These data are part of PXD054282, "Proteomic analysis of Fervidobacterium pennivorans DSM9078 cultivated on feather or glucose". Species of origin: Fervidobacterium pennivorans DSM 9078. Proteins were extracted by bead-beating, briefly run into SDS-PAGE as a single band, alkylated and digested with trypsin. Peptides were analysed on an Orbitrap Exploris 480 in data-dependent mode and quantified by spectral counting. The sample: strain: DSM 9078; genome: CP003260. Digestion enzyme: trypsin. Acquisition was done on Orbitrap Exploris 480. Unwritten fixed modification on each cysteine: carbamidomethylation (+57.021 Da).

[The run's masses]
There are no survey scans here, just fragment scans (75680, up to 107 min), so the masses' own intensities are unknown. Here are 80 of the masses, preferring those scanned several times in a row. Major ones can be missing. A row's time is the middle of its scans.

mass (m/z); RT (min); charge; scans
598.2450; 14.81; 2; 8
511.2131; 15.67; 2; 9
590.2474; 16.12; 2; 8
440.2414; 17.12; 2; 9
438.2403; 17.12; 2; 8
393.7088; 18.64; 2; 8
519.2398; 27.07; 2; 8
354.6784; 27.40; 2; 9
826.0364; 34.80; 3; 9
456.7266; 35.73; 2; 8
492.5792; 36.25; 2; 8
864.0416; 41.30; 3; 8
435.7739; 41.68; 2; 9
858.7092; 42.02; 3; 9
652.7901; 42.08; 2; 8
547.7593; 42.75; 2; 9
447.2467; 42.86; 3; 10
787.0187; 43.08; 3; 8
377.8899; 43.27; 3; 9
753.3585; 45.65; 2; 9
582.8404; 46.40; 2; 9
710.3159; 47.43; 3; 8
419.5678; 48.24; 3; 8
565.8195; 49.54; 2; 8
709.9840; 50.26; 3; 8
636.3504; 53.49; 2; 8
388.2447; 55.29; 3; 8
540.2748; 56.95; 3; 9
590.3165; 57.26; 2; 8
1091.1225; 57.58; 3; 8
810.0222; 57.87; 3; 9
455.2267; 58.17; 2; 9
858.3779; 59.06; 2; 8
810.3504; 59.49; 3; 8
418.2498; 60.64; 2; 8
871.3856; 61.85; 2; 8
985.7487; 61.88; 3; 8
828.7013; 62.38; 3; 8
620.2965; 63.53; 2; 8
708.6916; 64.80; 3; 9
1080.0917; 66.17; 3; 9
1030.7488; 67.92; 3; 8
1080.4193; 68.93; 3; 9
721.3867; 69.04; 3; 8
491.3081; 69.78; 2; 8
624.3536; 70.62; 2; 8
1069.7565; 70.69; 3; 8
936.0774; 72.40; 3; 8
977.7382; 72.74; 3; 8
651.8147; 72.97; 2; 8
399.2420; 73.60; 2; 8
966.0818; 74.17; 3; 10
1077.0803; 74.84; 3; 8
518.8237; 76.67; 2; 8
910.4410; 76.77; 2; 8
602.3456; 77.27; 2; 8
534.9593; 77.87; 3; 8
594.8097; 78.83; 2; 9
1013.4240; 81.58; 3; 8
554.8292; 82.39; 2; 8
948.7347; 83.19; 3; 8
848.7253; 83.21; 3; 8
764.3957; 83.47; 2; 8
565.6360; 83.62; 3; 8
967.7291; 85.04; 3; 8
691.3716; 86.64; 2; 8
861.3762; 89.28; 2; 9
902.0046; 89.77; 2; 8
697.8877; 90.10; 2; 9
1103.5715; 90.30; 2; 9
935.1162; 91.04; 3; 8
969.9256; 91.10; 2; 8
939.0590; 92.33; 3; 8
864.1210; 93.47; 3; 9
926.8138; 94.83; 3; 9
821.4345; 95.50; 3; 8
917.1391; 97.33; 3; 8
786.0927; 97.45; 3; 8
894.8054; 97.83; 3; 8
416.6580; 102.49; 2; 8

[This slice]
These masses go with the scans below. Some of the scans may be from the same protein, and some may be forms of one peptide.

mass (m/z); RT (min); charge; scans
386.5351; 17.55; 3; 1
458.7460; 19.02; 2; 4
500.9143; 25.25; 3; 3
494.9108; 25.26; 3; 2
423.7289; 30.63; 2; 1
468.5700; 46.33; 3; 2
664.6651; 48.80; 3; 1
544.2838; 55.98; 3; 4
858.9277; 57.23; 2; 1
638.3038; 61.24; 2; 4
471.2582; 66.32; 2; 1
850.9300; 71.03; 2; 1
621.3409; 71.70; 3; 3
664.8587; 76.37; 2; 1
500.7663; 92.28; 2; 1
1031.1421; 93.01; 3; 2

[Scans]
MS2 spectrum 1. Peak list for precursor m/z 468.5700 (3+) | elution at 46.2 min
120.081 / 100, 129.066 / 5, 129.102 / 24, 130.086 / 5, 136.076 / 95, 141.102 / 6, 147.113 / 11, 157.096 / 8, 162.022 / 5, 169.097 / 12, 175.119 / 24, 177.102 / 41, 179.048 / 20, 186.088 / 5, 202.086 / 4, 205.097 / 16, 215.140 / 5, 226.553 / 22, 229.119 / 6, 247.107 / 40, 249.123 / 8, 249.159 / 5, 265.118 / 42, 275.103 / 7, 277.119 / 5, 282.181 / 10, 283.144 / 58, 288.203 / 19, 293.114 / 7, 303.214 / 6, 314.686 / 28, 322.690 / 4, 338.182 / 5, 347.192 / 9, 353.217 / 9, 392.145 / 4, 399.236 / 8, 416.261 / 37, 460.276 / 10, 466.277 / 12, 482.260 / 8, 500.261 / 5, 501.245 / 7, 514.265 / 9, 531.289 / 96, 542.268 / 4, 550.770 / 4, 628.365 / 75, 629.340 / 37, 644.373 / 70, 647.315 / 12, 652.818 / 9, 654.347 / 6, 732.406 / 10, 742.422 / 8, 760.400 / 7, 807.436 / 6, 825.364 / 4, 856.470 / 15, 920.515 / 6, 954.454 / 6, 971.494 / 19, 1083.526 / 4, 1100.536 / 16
Peptide matches: {"VGFEDNIYYRK": "confident"}
Protein: 3-keto-5-aminohexanoate cleavage protein (Ferpe_0539, H9UAY4)
Assigned peaks:
- immonium F, 120.081
- a2, 129.102
- y1-NH3, 130.086
- immonium Y, 136.076
- y1, 147.113
- b2, 157.096
- y2, 303.214
- int FED, 392.145
- y3, 466.277
- y8++, 550.770
- y4, 629.340
- y10++, 652.818
- y5, 742.422
- y6, 856.470
- y7, 971.494
- y8, 1100.536

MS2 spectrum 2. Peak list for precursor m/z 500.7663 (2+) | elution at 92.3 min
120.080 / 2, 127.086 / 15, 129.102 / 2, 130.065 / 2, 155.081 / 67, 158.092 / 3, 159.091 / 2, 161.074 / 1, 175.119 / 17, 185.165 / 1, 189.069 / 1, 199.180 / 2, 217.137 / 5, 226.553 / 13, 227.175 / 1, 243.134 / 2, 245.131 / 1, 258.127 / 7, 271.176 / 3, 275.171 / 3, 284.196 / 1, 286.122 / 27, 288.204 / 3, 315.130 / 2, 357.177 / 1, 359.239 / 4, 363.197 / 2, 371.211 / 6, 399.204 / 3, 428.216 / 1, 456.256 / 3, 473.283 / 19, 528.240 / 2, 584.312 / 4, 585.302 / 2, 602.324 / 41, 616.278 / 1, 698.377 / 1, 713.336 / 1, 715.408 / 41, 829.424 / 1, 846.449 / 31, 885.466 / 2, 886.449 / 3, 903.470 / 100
Peptide matches: {"PGMIENALR": "confident"}
Protein: 3-keto-5-aminohexanoate cleavage protein (Ferpe_0539, H9UAY4)
Assigned peaks:
- a2, 127.086
- b2, 155.081
- y1-NH3, 158.092
- int GM-CO, 161.074
- y1, 175.119
- int GM, 189.069
- int MI-CO, 217.137
- int IE, 243.134
- int MI, 245.131
- a3, 258.127
- y2-NH3, 271.176
- b3, 286.122
- y2, 288.204
- int ENA, 315.130
- int IEN, 357.177
- y3, 359.239
- a4, 371.211
- b4, 399.204
- int IENA, 428.216
- y4-NH3, 456.256
- y4, 473.283
- y5-H2O, 584.312
- y5-NH3, 585.302
- y5, 602.324
- y6-NH3, 698.377
- y6, 715.408
- y7-NH3, 829.424
- y7, 846.449
- y8-H2O, 885.466
- y8-NH3, 886.449
- y8, 903.470

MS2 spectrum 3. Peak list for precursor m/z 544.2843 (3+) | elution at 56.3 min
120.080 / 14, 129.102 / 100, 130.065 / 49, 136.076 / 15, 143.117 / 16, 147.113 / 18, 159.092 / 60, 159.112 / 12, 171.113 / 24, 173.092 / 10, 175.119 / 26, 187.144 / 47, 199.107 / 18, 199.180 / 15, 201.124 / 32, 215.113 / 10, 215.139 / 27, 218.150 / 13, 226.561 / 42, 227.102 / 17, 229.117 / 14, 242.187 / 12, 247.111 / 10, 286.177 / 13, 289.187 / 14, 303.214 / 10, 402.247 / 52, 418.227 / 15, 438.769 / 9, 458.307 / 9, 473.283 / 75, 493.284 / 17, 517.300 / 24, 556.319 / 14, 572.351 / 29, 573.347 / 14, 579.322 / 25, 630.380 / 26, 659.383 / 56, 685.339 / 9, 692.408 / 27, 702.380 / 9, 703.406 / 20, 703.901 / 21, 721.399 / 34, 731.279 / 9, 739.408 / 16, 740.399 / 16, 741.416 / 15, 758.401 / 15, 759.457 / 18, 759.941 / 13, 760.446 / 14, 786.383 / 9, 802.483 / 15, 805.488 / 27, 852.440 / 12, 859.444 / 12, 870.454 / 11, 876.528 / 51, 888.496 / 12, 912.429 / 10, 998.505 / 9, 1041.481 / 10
Peptide matches: {"KIPEGCTWSVAGIGR": "confident"}
Protein: 3-keto-5-aminohexanoate cleavage protein (Ferpe_0539, H9UAY4)
Assigned peaks:
- immonium W, 159.092
- y1, 175.119
- y2-NH3, 215.113
- b2, 242.187
- y4, 402.247
- y5, 473.283
- y6, 572.351
- y7, 659.383
- b6, 685.339
- int PEGCTW, 731.279
- b7, 786.383
- b9-H2O, 1041.481
Probable co-eluting peptide: EAIRPTAMQIVEAAK (3+, m/z 543.30): y1 147.113, y2 218.150, y3 289.187, y4 418.227, y5 517.300, y6 630.380, b7 739.408, b8 870.454, b9 998.505

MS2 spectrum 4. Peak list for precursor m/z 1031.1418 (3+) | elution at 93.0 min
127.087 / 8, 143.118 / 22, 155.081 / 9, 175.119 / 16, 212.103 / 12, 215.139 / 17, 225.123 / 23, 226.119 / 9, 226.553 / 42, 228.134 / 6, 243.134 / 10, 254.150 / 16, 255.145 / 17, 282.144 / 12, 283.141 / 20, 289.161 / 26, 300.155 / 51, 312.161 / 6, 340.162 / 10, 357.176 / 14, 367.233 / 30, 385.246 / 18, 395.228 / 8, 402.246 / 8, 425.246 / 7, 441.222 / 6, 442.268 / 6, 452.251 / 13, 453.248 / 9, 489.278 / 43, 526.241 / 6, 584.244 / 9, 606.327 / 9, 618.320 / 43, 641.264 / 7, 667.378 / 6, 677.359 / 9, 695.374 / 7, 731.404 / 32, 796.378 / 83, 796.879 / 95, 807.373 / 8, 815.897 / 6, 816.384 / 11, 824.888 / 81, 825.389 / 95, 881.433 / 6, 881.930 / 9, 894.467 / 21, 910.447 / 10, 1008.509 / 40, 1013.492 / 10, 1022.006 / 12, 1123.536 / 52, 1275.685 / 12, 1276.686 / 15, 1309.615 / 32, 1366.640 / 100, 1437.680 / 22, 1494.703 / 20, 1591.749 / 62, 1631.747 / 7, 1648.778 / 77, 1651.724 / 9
Peptide matches: unassigned
Seems to contain ions of: ELGIGPGAGWDNYIESINR (2+, m/z 1031.00): y1 175.119, b2 243.134, y2 289.161, b3 300.155, y3 402.246, y4 489.278, y5 618.320, b8 695.374, y6 731.404, y7 894.467, y8 1008.509, y9 1123.536, y10 1309.615, y11 1366.640, y12 1437.680, y13 1494.703, y14 1591.749, y15 1648.778

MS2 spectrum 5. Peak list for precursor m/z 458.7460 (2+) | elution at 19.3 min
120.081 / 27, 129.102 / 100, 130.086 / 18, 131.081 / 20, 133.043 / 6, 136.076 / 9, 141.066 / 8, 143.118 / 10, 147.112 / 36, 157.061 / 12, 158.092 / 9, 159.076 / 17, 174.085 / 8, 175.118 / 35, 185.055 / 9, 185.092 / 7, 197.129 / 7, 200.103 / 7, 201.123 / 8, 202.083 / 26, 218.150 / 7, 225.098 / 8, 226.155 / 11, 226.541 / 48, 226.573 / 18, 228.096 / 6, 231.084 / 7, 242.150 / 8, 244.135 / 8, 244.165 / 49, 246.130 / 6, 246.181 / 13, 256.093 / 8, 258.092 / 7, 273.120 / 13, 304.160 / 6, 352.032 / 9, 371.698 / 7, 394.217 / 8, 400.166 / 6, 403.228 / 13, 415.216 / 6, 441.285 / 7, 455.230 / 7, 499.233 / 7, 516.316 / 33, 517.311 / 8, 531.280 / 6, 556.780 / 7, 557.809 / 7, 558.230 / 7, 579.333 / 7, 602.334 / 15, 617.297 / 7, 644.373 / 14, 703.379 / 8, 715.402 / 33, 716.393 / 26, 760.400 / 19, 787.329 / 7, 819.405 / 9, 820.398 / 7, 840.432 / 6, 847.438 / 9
Peptide matches: {"SNAQLVER": "confident"}
Protein: 3-keto-5-aminohexanoate cleavage protein (Ferpe_0539, H9UAY4)
Assigned peaks:
- y1-NH3, 158.092
- a2, 174.085
- y1, 175.118
- b2-NH3, 185.055
- b2, 202.083
- b3-NH3, 256.093
- b3, 273.120
- y2, 304.160
- y3, 403.228
- y4, 516.316
- y5, 644.373
- y6, 715.402
Probable co-eluting peptide: ASGTCVVPK (2+, m/z 459.74): y1 147.112, b2 159.076, y2 244.165, y5 602.334, y6 703.379, y7 760.400, y8 847.438

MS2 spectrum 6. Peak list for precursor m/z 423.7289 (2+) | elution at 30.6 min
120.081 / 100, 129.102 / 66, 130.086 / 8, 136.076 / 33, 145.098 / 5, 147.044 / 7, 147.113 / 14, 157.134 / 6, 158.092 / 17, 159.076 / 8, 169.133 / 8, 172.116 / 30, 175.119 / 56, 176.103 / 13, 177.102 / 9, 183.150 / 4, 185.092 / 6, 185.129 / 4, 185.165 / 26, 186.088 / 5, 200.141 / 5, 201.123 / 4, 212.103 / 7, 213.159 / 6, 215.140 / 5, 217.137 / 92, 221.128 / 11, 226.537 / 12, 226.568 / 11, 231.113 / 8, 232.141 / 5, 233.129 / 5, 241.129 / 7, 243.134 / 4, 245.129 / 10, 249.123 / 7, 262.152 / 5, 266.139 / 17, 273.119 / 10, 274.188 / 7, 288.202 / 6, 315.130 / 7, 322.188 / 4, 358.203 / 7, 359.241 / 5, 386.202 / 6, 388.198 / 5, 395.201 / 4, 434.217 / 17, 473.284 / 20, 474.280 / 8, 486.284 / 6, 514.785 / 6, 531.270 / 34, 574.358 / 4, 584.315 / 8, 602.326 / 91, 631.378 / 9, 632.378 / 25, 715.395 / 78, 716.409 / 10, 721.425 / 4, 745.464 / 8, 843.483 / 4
Compared with scan 2, the neutral mass is about 154.07 Da lighter. Recurring here: that scan's y1, y2, y3, y4 and y5. Shifted by that mass: scan 2's b4 to 245.129 (b2 here).
Peptide matches: {"MIENALR": "confident"}
Protein: 3-keto-5-aminohexanoate cleavage protein (Ferpe_0539, H9UAY4)
Assigned peaks:
- y1-NH3, 158.092
- y1, 175.119
- a2, 217.137
- b2, 245.129
- y2, 288.202
- int ENA, 315.130
- y6++, 358.203
- y3, 359.241
- y4, 473.284
- y5-H2O, 584.315
- y5, 602.326

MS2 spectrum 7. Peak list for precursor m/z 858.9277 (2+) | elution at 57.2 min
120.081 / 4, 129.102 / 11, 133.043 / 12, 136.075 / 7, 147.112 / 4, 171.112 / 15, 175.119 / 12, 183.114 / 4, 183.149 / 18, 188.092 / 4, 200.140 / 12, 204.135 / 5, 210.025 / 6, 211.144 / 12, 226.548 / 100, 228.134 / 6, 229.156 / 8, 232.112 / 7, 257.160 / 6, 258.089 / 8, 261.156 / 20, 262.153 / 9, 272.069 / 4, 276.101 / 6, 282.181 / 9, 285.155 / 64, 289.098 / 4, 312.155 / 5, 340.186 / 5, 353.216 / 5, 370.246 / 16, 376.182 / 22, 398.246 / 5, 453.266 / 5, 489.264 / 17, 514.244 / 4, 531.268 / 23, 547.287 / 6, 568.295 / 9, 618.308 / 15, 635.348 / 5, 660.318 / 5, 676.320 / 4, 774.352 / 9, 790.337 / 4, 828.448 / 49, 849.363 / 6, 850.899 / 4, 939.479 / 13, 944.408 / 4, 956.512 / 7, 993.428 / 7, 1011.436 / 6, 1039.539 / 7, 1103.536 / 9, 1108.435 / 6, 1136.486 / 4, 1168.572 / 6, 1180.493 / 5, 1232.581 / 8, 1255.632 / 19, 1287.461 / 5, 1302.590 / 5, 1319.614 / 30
Peptide matches: {"IGNISEM[Oxidation]QPLEIDGGK": "confident"}
Protein: Cupin domain-containing protein (Ferpe_1251, H9UCU3)
Assigned peaks:
- y1-H2O, 129.102
- y1, 147.112
- b2, 171.112
- int PL-CO, 183.149
- int NI-CO, 200.140
- y2, 204.135
- int PL, 211.144
- int NI, 228.134
- a3, 257.160
- y3, 261.156
- int M[Oxidation]Q, 276.101
- b3, 285.155
- int PLE, 340.186
- y4, 376.182
- y5, 489.264
- int PLEID, 568.295
- y6, 618.308
- y12++, 660.318
- y8, 828.448
- y9-NH3, 939.479
- y9, 956.512
- y10-CH4SO, 1039.539
- y10, 1103.536
- y11, 1232.581
- y12-NH3, 1302.590
- y12, 1319.614

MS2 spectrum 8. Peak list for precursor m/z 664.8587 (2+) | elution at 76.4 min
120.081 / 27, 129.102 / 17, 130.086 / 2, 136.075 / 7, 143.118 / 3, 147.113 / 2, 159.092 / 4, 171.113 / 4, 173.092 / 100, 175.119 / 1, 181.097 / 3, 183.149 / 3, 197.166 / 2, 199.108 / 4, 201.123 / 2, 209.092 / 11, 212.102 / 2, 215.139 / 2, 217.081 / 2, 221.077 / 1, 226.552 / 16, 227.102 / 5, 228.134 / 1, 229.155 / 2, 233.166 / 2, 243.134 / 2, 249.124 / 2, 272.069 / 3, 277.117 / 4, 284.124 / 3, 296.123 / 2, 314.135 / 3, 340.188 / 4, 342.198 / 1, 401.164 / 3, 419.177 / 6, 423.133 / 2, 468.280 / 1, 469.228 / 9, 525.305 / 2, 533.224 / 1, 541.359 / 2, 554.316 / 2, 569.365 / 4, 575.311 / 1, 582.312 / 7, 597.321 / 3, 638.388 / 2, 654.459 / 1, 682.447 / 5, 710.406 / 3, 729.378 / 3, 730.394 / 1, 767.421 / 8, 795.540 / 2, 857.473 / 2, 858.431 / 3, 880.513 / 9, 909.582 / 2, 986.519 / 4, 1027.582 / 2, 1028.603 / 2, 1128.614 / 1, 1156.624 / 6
Peptide matches: {"GIKPEIEIFEPG": "confident"}
Protein: 3-keto-5-aminohexanoate cleavage protein (Ferpe_0539, H9UAY4)
Assigned peaks:
- immonium F, 120.081
- a2, 143.118
- b2, 171.113
- y2, 173.092
- int PE-CO, 199.108
- int PE-H2O, 209.092
- int EI-CO, 215.139
- int PE, 227.102
- int EI, 243.134
- int FE-CO, 249.124
- int FE, 277.117
- y3-H2O, 284.124
- int PEI, 340.188
- int IKPE, 468.280
- int PEIE, 469.228
- b5, 525.305
- int PEIEI, 582.312
- b6, 638.388
- int PEIEIF, 729.378
- b8, 880.513
- b9, 1027.582
- b10, 1156.624

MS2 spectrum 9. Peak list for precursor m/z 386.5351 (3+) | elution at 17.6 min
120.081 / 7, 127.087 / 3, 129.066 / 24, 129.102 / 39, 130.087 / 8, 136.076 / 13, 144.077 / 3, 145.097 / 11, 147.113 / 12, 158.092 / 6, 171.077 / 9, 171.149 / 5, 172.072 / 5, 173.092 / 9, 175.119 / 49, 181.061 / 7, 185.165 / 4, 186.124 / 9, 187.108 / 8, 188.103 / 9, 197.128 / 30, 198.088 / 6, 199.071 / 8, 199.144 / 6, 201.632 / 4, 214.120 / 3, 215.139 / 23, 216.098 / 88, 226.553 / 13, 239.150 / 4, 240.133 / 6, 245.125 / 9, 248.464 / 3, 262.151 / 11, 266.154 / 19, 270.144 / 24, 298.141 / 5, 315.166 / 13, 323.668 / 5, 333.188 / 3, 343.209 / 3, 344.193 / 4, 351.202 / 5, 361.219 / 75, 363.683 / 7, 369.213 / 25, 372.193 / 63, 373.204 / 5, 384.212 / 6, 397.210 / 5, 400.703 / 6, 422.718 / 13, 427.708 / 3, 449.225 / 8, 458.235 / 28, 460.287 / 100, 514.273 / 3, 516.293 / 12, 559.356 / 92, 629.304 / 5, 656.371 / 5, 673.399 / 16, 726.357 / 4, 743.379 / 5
Peptide matches: {"EIATPDEARR": "confident"}
Protein: 3-keto-5-aminohexanoate cleavage protein (Ferpe_0539, H9UAY4)
Assigned peaks:
- y1-NH3, 158.092
- y1, 175.119
- y3++, 201.632
- a2, 215.139
- y4++, 266.154
- int ATP, 270.144
- y5++, 323.668
- y6-NH3++, 363.683
- y6++, 372.193
- b4-H2O, 397.210
- y7++, 422.718
- y8-H2O++, 449.225
- y8++, 458.235
- y4-NH3, 514.273
- y5-NH3, 629.304
- y6-NH3, 726.357
- y6, 743.379

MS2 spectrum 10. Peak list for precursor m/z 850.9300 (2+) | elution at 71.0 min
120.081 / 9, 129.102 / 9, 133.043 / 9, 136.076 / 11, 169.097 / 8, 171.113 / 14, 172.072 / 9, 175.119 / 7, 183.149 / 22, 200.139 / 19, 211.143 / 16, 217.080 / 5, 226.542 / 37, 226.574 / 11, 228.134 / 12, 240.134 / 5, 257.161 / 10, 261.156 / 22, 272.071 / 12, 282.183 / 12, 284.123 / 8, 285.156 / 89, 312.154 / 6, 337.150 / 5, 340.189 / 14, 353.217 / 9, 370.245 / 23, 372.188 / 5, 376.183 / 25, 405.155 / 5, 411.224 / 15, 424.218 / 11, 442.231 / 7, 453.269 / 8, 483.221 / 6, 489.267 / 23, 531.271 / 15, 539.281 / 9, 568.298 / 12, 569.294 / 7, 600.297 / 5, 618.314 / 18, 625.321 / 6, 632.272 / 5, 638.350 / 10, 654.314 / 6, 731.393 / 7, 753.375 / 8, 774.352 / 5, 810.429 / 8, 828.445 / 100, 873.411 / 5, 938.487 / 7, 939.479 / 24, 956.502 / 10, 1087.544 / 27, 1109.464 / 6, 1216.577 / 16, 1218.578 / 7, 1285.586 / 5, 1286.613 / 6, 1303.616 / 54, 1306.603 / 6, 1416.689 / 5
Compared with scan 7, this peptide measures about 16.00 Da lighter. The peaks in common include that scan's b2, b3, y3, y4, y5, y6, y8 and y9. Shifted by that mass: that scan's y10 to 1087.544, y11 to 1216.577, y12 to 1303.616.
Peptide matches: {"IGNISEMQPLEIDGGK": "confident"}
Protein: Cupin domain-containing protein (Ferpe_1251, H9UCU3)
Assigned peaks:
- y1-H2O, 129.102
- b2, 171.113
- int GN, 172.072
- int PL-CO, 183.149
- int NI-CO, 200.139
- int PL, 211.143
- int SE, 217.080
- int NI, 228.134
- a3, 257.161
- y3, 261.156
- b3, 285.156
- int PLE, 340.189
- int GNIS, 372.188
- y4, 376.183
- int PLEI, 453.269
- y5, 489.267
- int PLEID, 568.298
- y6-H2O, 600.297
- y6, 618.314
- int PLEIDG, 625.321
- y7, 731.393
- y8-H2O, 810.429
- y8, 828.445
- b8, 873.411
- y9-H2O, 938.487
- y9-NH3, 939.479
- y9, 956.502
- y10, 1087.544
- y11, 1216.577
- y12, 1303.616

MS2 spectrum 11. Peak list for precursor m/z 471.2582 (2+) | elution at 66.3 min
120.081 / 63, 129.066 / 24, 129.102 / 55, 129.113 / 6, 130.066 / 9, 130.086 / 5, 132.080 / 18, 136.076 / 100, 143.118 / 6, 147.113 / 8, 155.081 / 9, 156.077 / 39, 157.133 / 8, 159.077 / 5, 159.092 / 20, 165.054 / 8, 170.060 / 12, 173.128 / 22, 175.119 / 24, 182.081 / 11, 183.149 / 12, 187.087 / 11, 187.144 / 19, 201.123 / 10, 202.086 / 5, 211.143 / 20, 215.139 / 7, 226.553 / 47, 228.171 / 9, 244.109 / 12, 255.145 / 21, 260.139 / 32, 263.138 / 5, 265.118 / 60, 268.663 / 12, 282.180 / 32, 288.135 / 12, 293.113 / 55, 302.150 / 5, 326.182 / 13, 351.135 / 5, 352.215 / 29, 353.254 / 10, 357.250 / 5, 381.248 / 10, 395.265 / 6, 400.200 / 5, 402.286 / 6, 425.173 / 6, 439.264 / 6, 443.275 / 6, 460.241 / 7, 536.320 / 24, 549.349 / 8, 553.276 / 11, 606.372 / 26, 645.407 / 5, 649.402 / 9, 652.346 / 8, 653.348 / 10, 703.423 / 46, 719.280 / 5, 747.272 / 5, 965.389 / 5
Peptide matches: {"YELPLAVH": "confident"}
Protein: 3-keto-5-aminohexanoate cleavage protein (Ferpe_0539, H9UAY4)
Assigned peaks:
- immonium Y, 136.076
- y1, 156.077
- y2, 255.145
- a2, 265.118
- y5++, 268.663
- int PLA, 282.180
- b2, 293.113
- y3, 326.182
- int PLAV, 381.248
- int LPLA, 395.265
- y4, 439.264
- y5, 536.320
- y6, 649.402

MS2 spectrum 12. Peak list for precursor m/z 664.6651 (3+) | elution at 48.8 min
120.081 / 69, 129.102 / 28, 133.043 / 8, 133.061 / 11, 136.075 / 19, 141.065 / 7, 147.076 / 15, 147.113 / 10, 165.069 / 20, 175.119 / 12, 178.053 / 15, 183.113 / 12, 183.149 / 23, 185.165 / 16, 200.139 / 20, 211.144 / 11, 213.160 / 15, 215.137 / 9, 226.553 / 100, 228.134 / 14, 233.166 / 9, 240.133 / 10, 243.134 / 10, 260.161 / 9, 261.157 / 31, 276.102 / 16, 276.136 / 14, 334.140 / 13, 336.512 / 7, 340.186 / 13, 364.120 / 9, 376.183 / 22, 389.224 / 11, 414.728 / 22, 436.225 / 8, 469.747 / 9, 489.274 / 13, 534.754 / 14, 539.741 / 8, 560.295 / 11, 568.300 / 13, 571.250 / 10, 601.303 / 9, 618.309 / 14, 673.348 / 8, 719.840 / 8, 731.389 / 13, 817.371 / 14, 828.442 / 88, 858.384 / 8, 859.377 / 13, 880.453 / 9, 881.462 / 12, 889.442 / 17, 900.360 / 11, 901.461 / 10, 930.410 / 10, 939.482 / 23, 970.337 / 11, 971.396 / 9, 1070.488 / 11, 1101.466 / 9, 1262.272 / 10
Compared with scan 7, the neutral mass is about 275.13 Da heavier. The peaks in common include that scan's y1, y3, y4, y5, y6 and y8. Moved by the same mass: that scan's b3 to 560.295 (b5 here).
Peptide matches: {"M[Oxidation]KIGNISEM[Oxidation]QPLEIDGGK": "confident"}
Protein: Cupin domain-containing protein (Ferpe_1251, H9UCU3)
Assigned peaks:
- y1-H2O, 129.102
- y1, 147.113
- y3, 261.157
- b2, 276.136
- int PLE, 340.186
- int SEM[Oxidation], 364.120
- y4, 376.183
- b3, 389.224
- y8++, 414.728
- b8-H2O++, 436.225
- y9-H2O++, 469.747
- y5, 489.274
- b5, 560.295
- int PLEID, 568.300
- y6, 618.309
- y7, 731.389
- y8, 828.442
- b8, 889.442
- y9-NH3, 939.482

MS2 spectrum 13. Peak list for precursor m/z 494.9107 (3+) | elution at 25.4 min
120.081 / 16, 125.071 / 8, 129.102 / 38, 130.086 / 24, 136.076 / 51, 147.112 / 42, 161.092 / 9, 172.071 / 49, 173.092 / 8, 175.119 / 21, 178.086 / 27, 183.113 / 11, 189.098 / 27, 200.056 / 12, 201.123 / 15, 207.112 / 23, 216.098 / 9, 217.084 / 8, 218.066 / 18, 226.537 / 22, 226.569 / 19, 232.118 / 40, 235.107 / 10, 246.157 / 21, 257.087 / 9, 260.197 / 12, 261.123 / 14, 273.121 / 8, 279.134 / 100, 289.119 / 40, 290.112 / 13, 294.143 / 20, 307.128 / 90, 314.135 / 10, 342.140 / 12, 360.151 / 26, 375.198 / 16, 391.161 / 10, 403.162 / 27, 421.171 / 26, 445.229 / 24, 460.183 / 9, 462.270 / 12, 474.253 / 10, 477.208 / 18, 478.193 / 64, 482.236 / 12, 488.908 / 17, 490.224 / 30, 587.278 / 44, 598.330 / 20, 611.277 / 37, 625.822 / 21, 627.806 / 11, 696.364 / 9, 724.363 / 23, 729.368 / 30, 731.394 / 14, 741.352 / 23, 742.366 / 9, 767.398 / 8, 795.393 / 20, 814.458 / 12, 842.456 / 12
Peptide matches: {"EVDREIAT[Dehydrated]PDEAR": "likely", "EVD[Dehydrated]REIATPDEAR": "unlikely"}
Localization is not certain.
Protein: 3-keto-5-aminohexanoate cleavage protein (Ferpe_0539, H9UAY4), if the peptide is right
Assigned peaks under the best match:
- y1, 175.119
- a2, 201.123
- y2, 246.157
- y5++, 294.143
- y3, 375.198
- b4-H2O, 482.236
- precursor-H2O+++, 488.908
- y4, 490.224
- y5, 587.278
- b5-H2O, 611.277
- y11++, 627.806
- b6-H2O, 724.363
- y7, 741.352
- b6, 742.366
- b7-H2O, 795.393

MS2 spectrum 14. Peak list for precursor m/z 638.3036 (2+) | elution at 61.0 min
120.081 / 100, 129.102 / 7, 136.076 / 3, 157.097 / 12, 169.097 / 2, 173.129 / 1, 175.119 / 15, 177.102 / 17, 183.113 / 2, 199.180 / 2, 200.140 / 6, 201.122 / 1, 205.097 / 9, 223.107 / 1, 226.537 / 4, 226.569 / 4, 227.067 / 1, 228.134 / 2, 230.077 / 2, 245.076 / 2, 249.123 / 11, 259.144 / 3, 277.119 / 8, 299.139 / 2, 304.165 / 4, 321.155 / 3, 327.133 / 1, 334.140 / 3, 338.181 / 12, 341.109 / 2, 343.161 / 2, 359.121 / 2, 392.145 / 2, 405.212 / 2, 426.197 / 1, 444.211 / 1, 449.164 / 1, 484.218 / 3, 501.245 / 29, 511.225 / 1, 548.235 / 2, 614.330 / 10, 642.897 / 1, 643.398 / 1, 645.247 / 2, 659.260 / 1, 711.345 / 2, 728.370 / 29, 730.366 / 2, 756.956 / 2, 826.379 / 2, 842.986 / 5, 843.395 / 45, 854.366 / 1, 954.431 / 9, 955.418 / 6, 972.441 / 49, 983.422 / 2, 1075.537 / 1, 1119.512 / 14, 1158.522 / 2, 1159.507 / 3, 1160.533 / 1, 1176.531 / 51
Against scan 1, the neutral mass is about 128.10 Da lighter. Recurring here: that scan's b2. Shifted by that mass: that scan's y2 to 175.119 (y1 here), y3 to 338.181 (y2 here), y4 to 501.245 (y3 here), y5 to 614.330 (y4 here), y6 to 728.370 (y5 here).
Peptide matches: {"VGFEDNIYYR": "confident"}
Protein: 3-keto-5-aminohexanoate cleavage protein (Ferpe_0539, H9UAY4)
Assigned peaks:
- immonium F, 120.081
- a2, 129.102
- immonium Y, 136.076
- b2, 157.097
- y1, 175.119
- int GF-CO, 177.102
- int NI-CO, 200.140
- int GF, 205.097
- int ED-H2O, 227.067
- int NI, 228.134
- int DN, 230.077
- int ED, 245.076
- int FE-CO, 249.123
- int FE, 277.119
- int YY-CO, 299.139
- b3, 304.165
- y2-NH3, 321.155
- int YY, 327.133
- int GFE, 334.140
- y2, 338.181
- int EDN-H2O, 341.109
- int DNI, 343.161
- int EDN, 359.121
- int FED, 392.145
- int GFED, 449.164
- y3-NH3, 484.218
- y3, 501.245
- b5, 548.235
- y4, 614.330
- b6-NH3, 645.247
- y5-NH3, 711.345
- y5, 728.370
- y6-NH3, 826.379
- y6, 843.395
- y7-H2O, 954.431
- y7-NH3, 955.418
- y7, 972.441
- y8, 1119.512
- y9-H2O, 1158.522
- y9-NH3, 1159.507
- y9, 1176.531

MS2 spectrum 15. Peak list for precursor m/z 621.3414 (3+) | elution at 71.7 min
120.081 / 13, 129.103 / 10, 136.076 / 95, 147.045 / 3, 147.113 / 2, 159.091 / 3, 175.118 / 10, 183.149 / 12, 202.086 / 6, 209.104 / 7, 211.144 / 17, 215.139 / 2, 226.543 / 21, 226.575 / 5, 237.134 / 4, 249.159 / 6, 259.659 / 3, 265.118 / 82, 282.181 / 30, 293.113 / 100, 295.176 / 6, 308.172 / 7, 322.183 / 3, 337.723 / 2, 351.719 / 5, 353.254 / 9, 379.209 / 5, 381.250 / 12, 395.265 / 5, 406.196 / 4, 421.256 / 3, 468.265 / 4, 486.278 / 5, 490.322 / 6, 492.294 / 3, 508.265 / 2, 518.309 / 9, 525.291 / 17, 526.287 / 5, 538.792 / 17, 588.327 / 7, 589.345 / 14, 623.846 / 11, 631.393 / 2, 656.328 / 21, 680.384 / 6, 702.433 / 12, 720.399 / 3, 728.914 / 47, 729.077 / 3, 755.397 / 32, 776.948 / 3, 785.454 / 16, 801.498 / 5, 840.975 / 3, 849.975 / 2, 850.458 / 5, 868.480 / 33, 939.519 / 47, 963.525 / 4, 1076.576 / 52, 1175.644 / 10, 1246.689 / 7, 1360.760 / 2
Compared with scan 11, this peptide measures about 920.50 Da heavier. Shared peaks include that scan's b2. Shifted by that mass, divided by the ion's charge: scan 11's y1 to 1076.576 (y10 here), y2 to 1175.644 (y11 here), y3 to 1246.689 (y12 here), y5++ to 728.914 (y14++ here).
Peptide matches: {"YELPLAVHAIVMGGHVR": "confident"}
Protein: 3-keto-5-aminohexanoate cleavage protein (Ferpe_0539, H9UAY4)
Assigned peaks:
- immonium Y, 136.076
- y1, 175.118
- int LP-CO, 183.149
- int HA, 209.104
- int LP, 211.144
- int VH, 237.134
- a2, 265.118
- int PLA, 282.181
- b2, 293.113
- int AVH, 308.172
- int AVHA, 379.209
- int PLAV, 381.250
- int LPLA, 395.265
- b3, 406.196
- int LAVH, 421.256
- y4, 468.265
- y14+++, 486.278
- y5-NH3, 508.265
- int PLAVH, 518.309
- y5, 525.291
- y10++, 538.792
- y11++, 588.327
- int PLAVHA, 589.345
- y12++, 623.846
- y6, 656.328
- y13++, 680.384
- y14-NH3++, 720.399
- y14++, 728.914
- y7, 755.397
- y15-NH3++, 776.948
- y15++, 785.454
- y16-H2O++, 840.975
- y16++, 849.975
- y8, 868.480
- y9, 939.519
- y10, 1076.576
- y11, 1175.644
- y12, 1246.689

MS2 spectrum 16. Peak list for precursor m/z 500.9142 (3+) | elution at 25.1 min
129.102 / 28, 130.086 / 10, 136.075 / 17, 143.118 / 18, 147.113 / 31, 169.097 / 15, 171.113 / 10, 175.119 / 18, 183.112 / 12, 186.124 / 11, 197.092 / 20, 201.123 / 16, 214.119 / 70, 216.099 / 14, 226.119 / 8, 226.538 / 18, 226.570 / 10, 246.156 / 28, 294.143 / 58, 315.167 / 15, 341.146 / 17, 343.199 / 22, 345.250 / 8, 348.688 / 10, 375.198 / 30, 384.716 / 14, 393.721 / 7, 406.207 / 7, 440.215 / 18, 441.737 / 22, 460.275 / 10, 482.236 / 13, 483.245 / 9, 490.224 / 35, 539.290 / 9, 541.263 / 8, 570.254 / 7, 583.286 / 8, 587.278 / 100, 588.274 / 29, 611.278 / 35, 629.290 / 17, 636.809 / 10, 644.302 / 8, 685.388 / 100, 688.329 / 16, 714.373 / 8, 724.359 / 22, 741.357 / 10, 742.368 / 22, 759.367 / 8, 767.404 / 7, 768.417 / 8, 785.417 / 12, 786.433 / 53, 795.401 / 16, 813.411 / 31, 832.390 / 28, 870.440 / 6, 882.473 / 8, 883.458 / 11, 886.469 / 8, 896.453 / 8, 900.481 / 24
Peptide matches: {"EVDREIATPDEAR": "confident"}
Protein: 3-keto-5-aminohexanoate cleavage protein (Ferpe_0539, H9UAY4)
Assigned peaks:
- y1, 175.119
- a2, 201.123
- y2, 246.156
- y5++, 294.143
- y3, 375.198
- b4-H2O, 482.236
- y4, 490.224
- y5-NH3, 570.254
- y5, 587.278
- b5-H2O, 611.278
- b5, 629.290
- y11++, 636.809
- y6, 688.329
- a6, 714.373
- b6-H2O, 724.359
- y7-H2O, 741.357
- b6, 742.368
- y7, 759.367
- a7, 785.417
- b7-H2O, 795.401
- b7, 813.411
- b8-H2O, 896.453
Probable co-eluting peptide: VNTPQDVVK (2+, m/z 500.28): y1 147.113, b2 214.119, b3 315.167, y3 345.250, y4 460.275, y6 685.388, y7 786.433, y8 900.481

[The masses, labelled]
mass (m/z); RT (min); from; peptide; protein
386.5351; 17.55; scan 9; EIATPDEARR; 3-keto-5-aminohexanoate cleavage protein (H9UAY4)
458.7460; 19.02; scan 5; SNAQLVER; 3-keto-5-aminohexanoate cleavage protein (H9UAY4)
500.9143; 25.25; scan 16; EVDREIATPDEAR; 3-keto-5-aminohexanoate cleavage protein (H9UAY4)
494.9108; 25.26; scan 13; EVDREIAT[Dehydrated]PDEAR (uncertain); 3-keto-5-aminohexanoate cleavage protein (H9UAY4), if the peptide is right
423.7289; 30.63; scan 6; MIENALR; 3-keto-5-aminohexanoate cleavage protein (H9UAY4)
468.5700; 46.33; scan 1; VGFEDNIYYRK; 3-keto-5-aminohexanoate cleavage protein (H9UAY4)
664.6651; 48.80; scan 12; M[Oxidation]KIGNISEM[Oxidation]QPLEIDGGK; Cupin domain-containing protein (H9UCU3)
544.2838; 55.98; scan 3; KIPEGCTWSVAGIGR; 3-keto-5-aminohexanoate cleavage protein (H9UAY4)
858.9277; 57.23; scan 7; IGNISEM[Oxidation]QPLEIDGGK; Cupin domain-containing protein (H9UCU3)
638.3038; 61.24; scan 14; VGFEDNIYYR; 3-keto-5-aminohexanoate cleavage protein (H9UAY4)
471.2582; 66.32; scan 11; YELPLAVH; 3-keto-5-aminohexanoate cleavage protein (H9UAY4)
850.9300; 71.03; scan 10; IGNISEMQPLEIDGGK; Cupin domain-containing protein (H9UCU3)
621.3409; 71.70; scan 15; YELPLAVHAIVMGGHVR; 3-keto-5-aminohexanoate cleavage protein (H9UAY4)
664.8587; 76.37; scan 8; GIKPEIEIFEPG; 3-keto-5-aminohexanoate cleavage protein (H9UAY4)
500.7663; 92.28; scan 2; PGMIENALR; 3-keto-5-aminohexanoate cleavage protein (H9UAY4)
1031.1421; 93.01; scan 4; unlabelled; -

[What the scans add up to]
- Scans 1, 2, 3, 5, 6, 8, 9, 11, 14, 15 and 16: 11 peptides of 3-keto-5-aminohexanoate cleavage protein (Ferpe_0539, H9UAY4). These scans cover residues 136-154, 190-232, 238-245 and 252-265 of its 272 residues. Scan 13 may belong here too.
- Scans 7, 10 and 12: 2 peptides of Cupin domain-containing protein (Ferpe_1251, H9UCU3). These scans cover residues 1-18 of its 112 residues.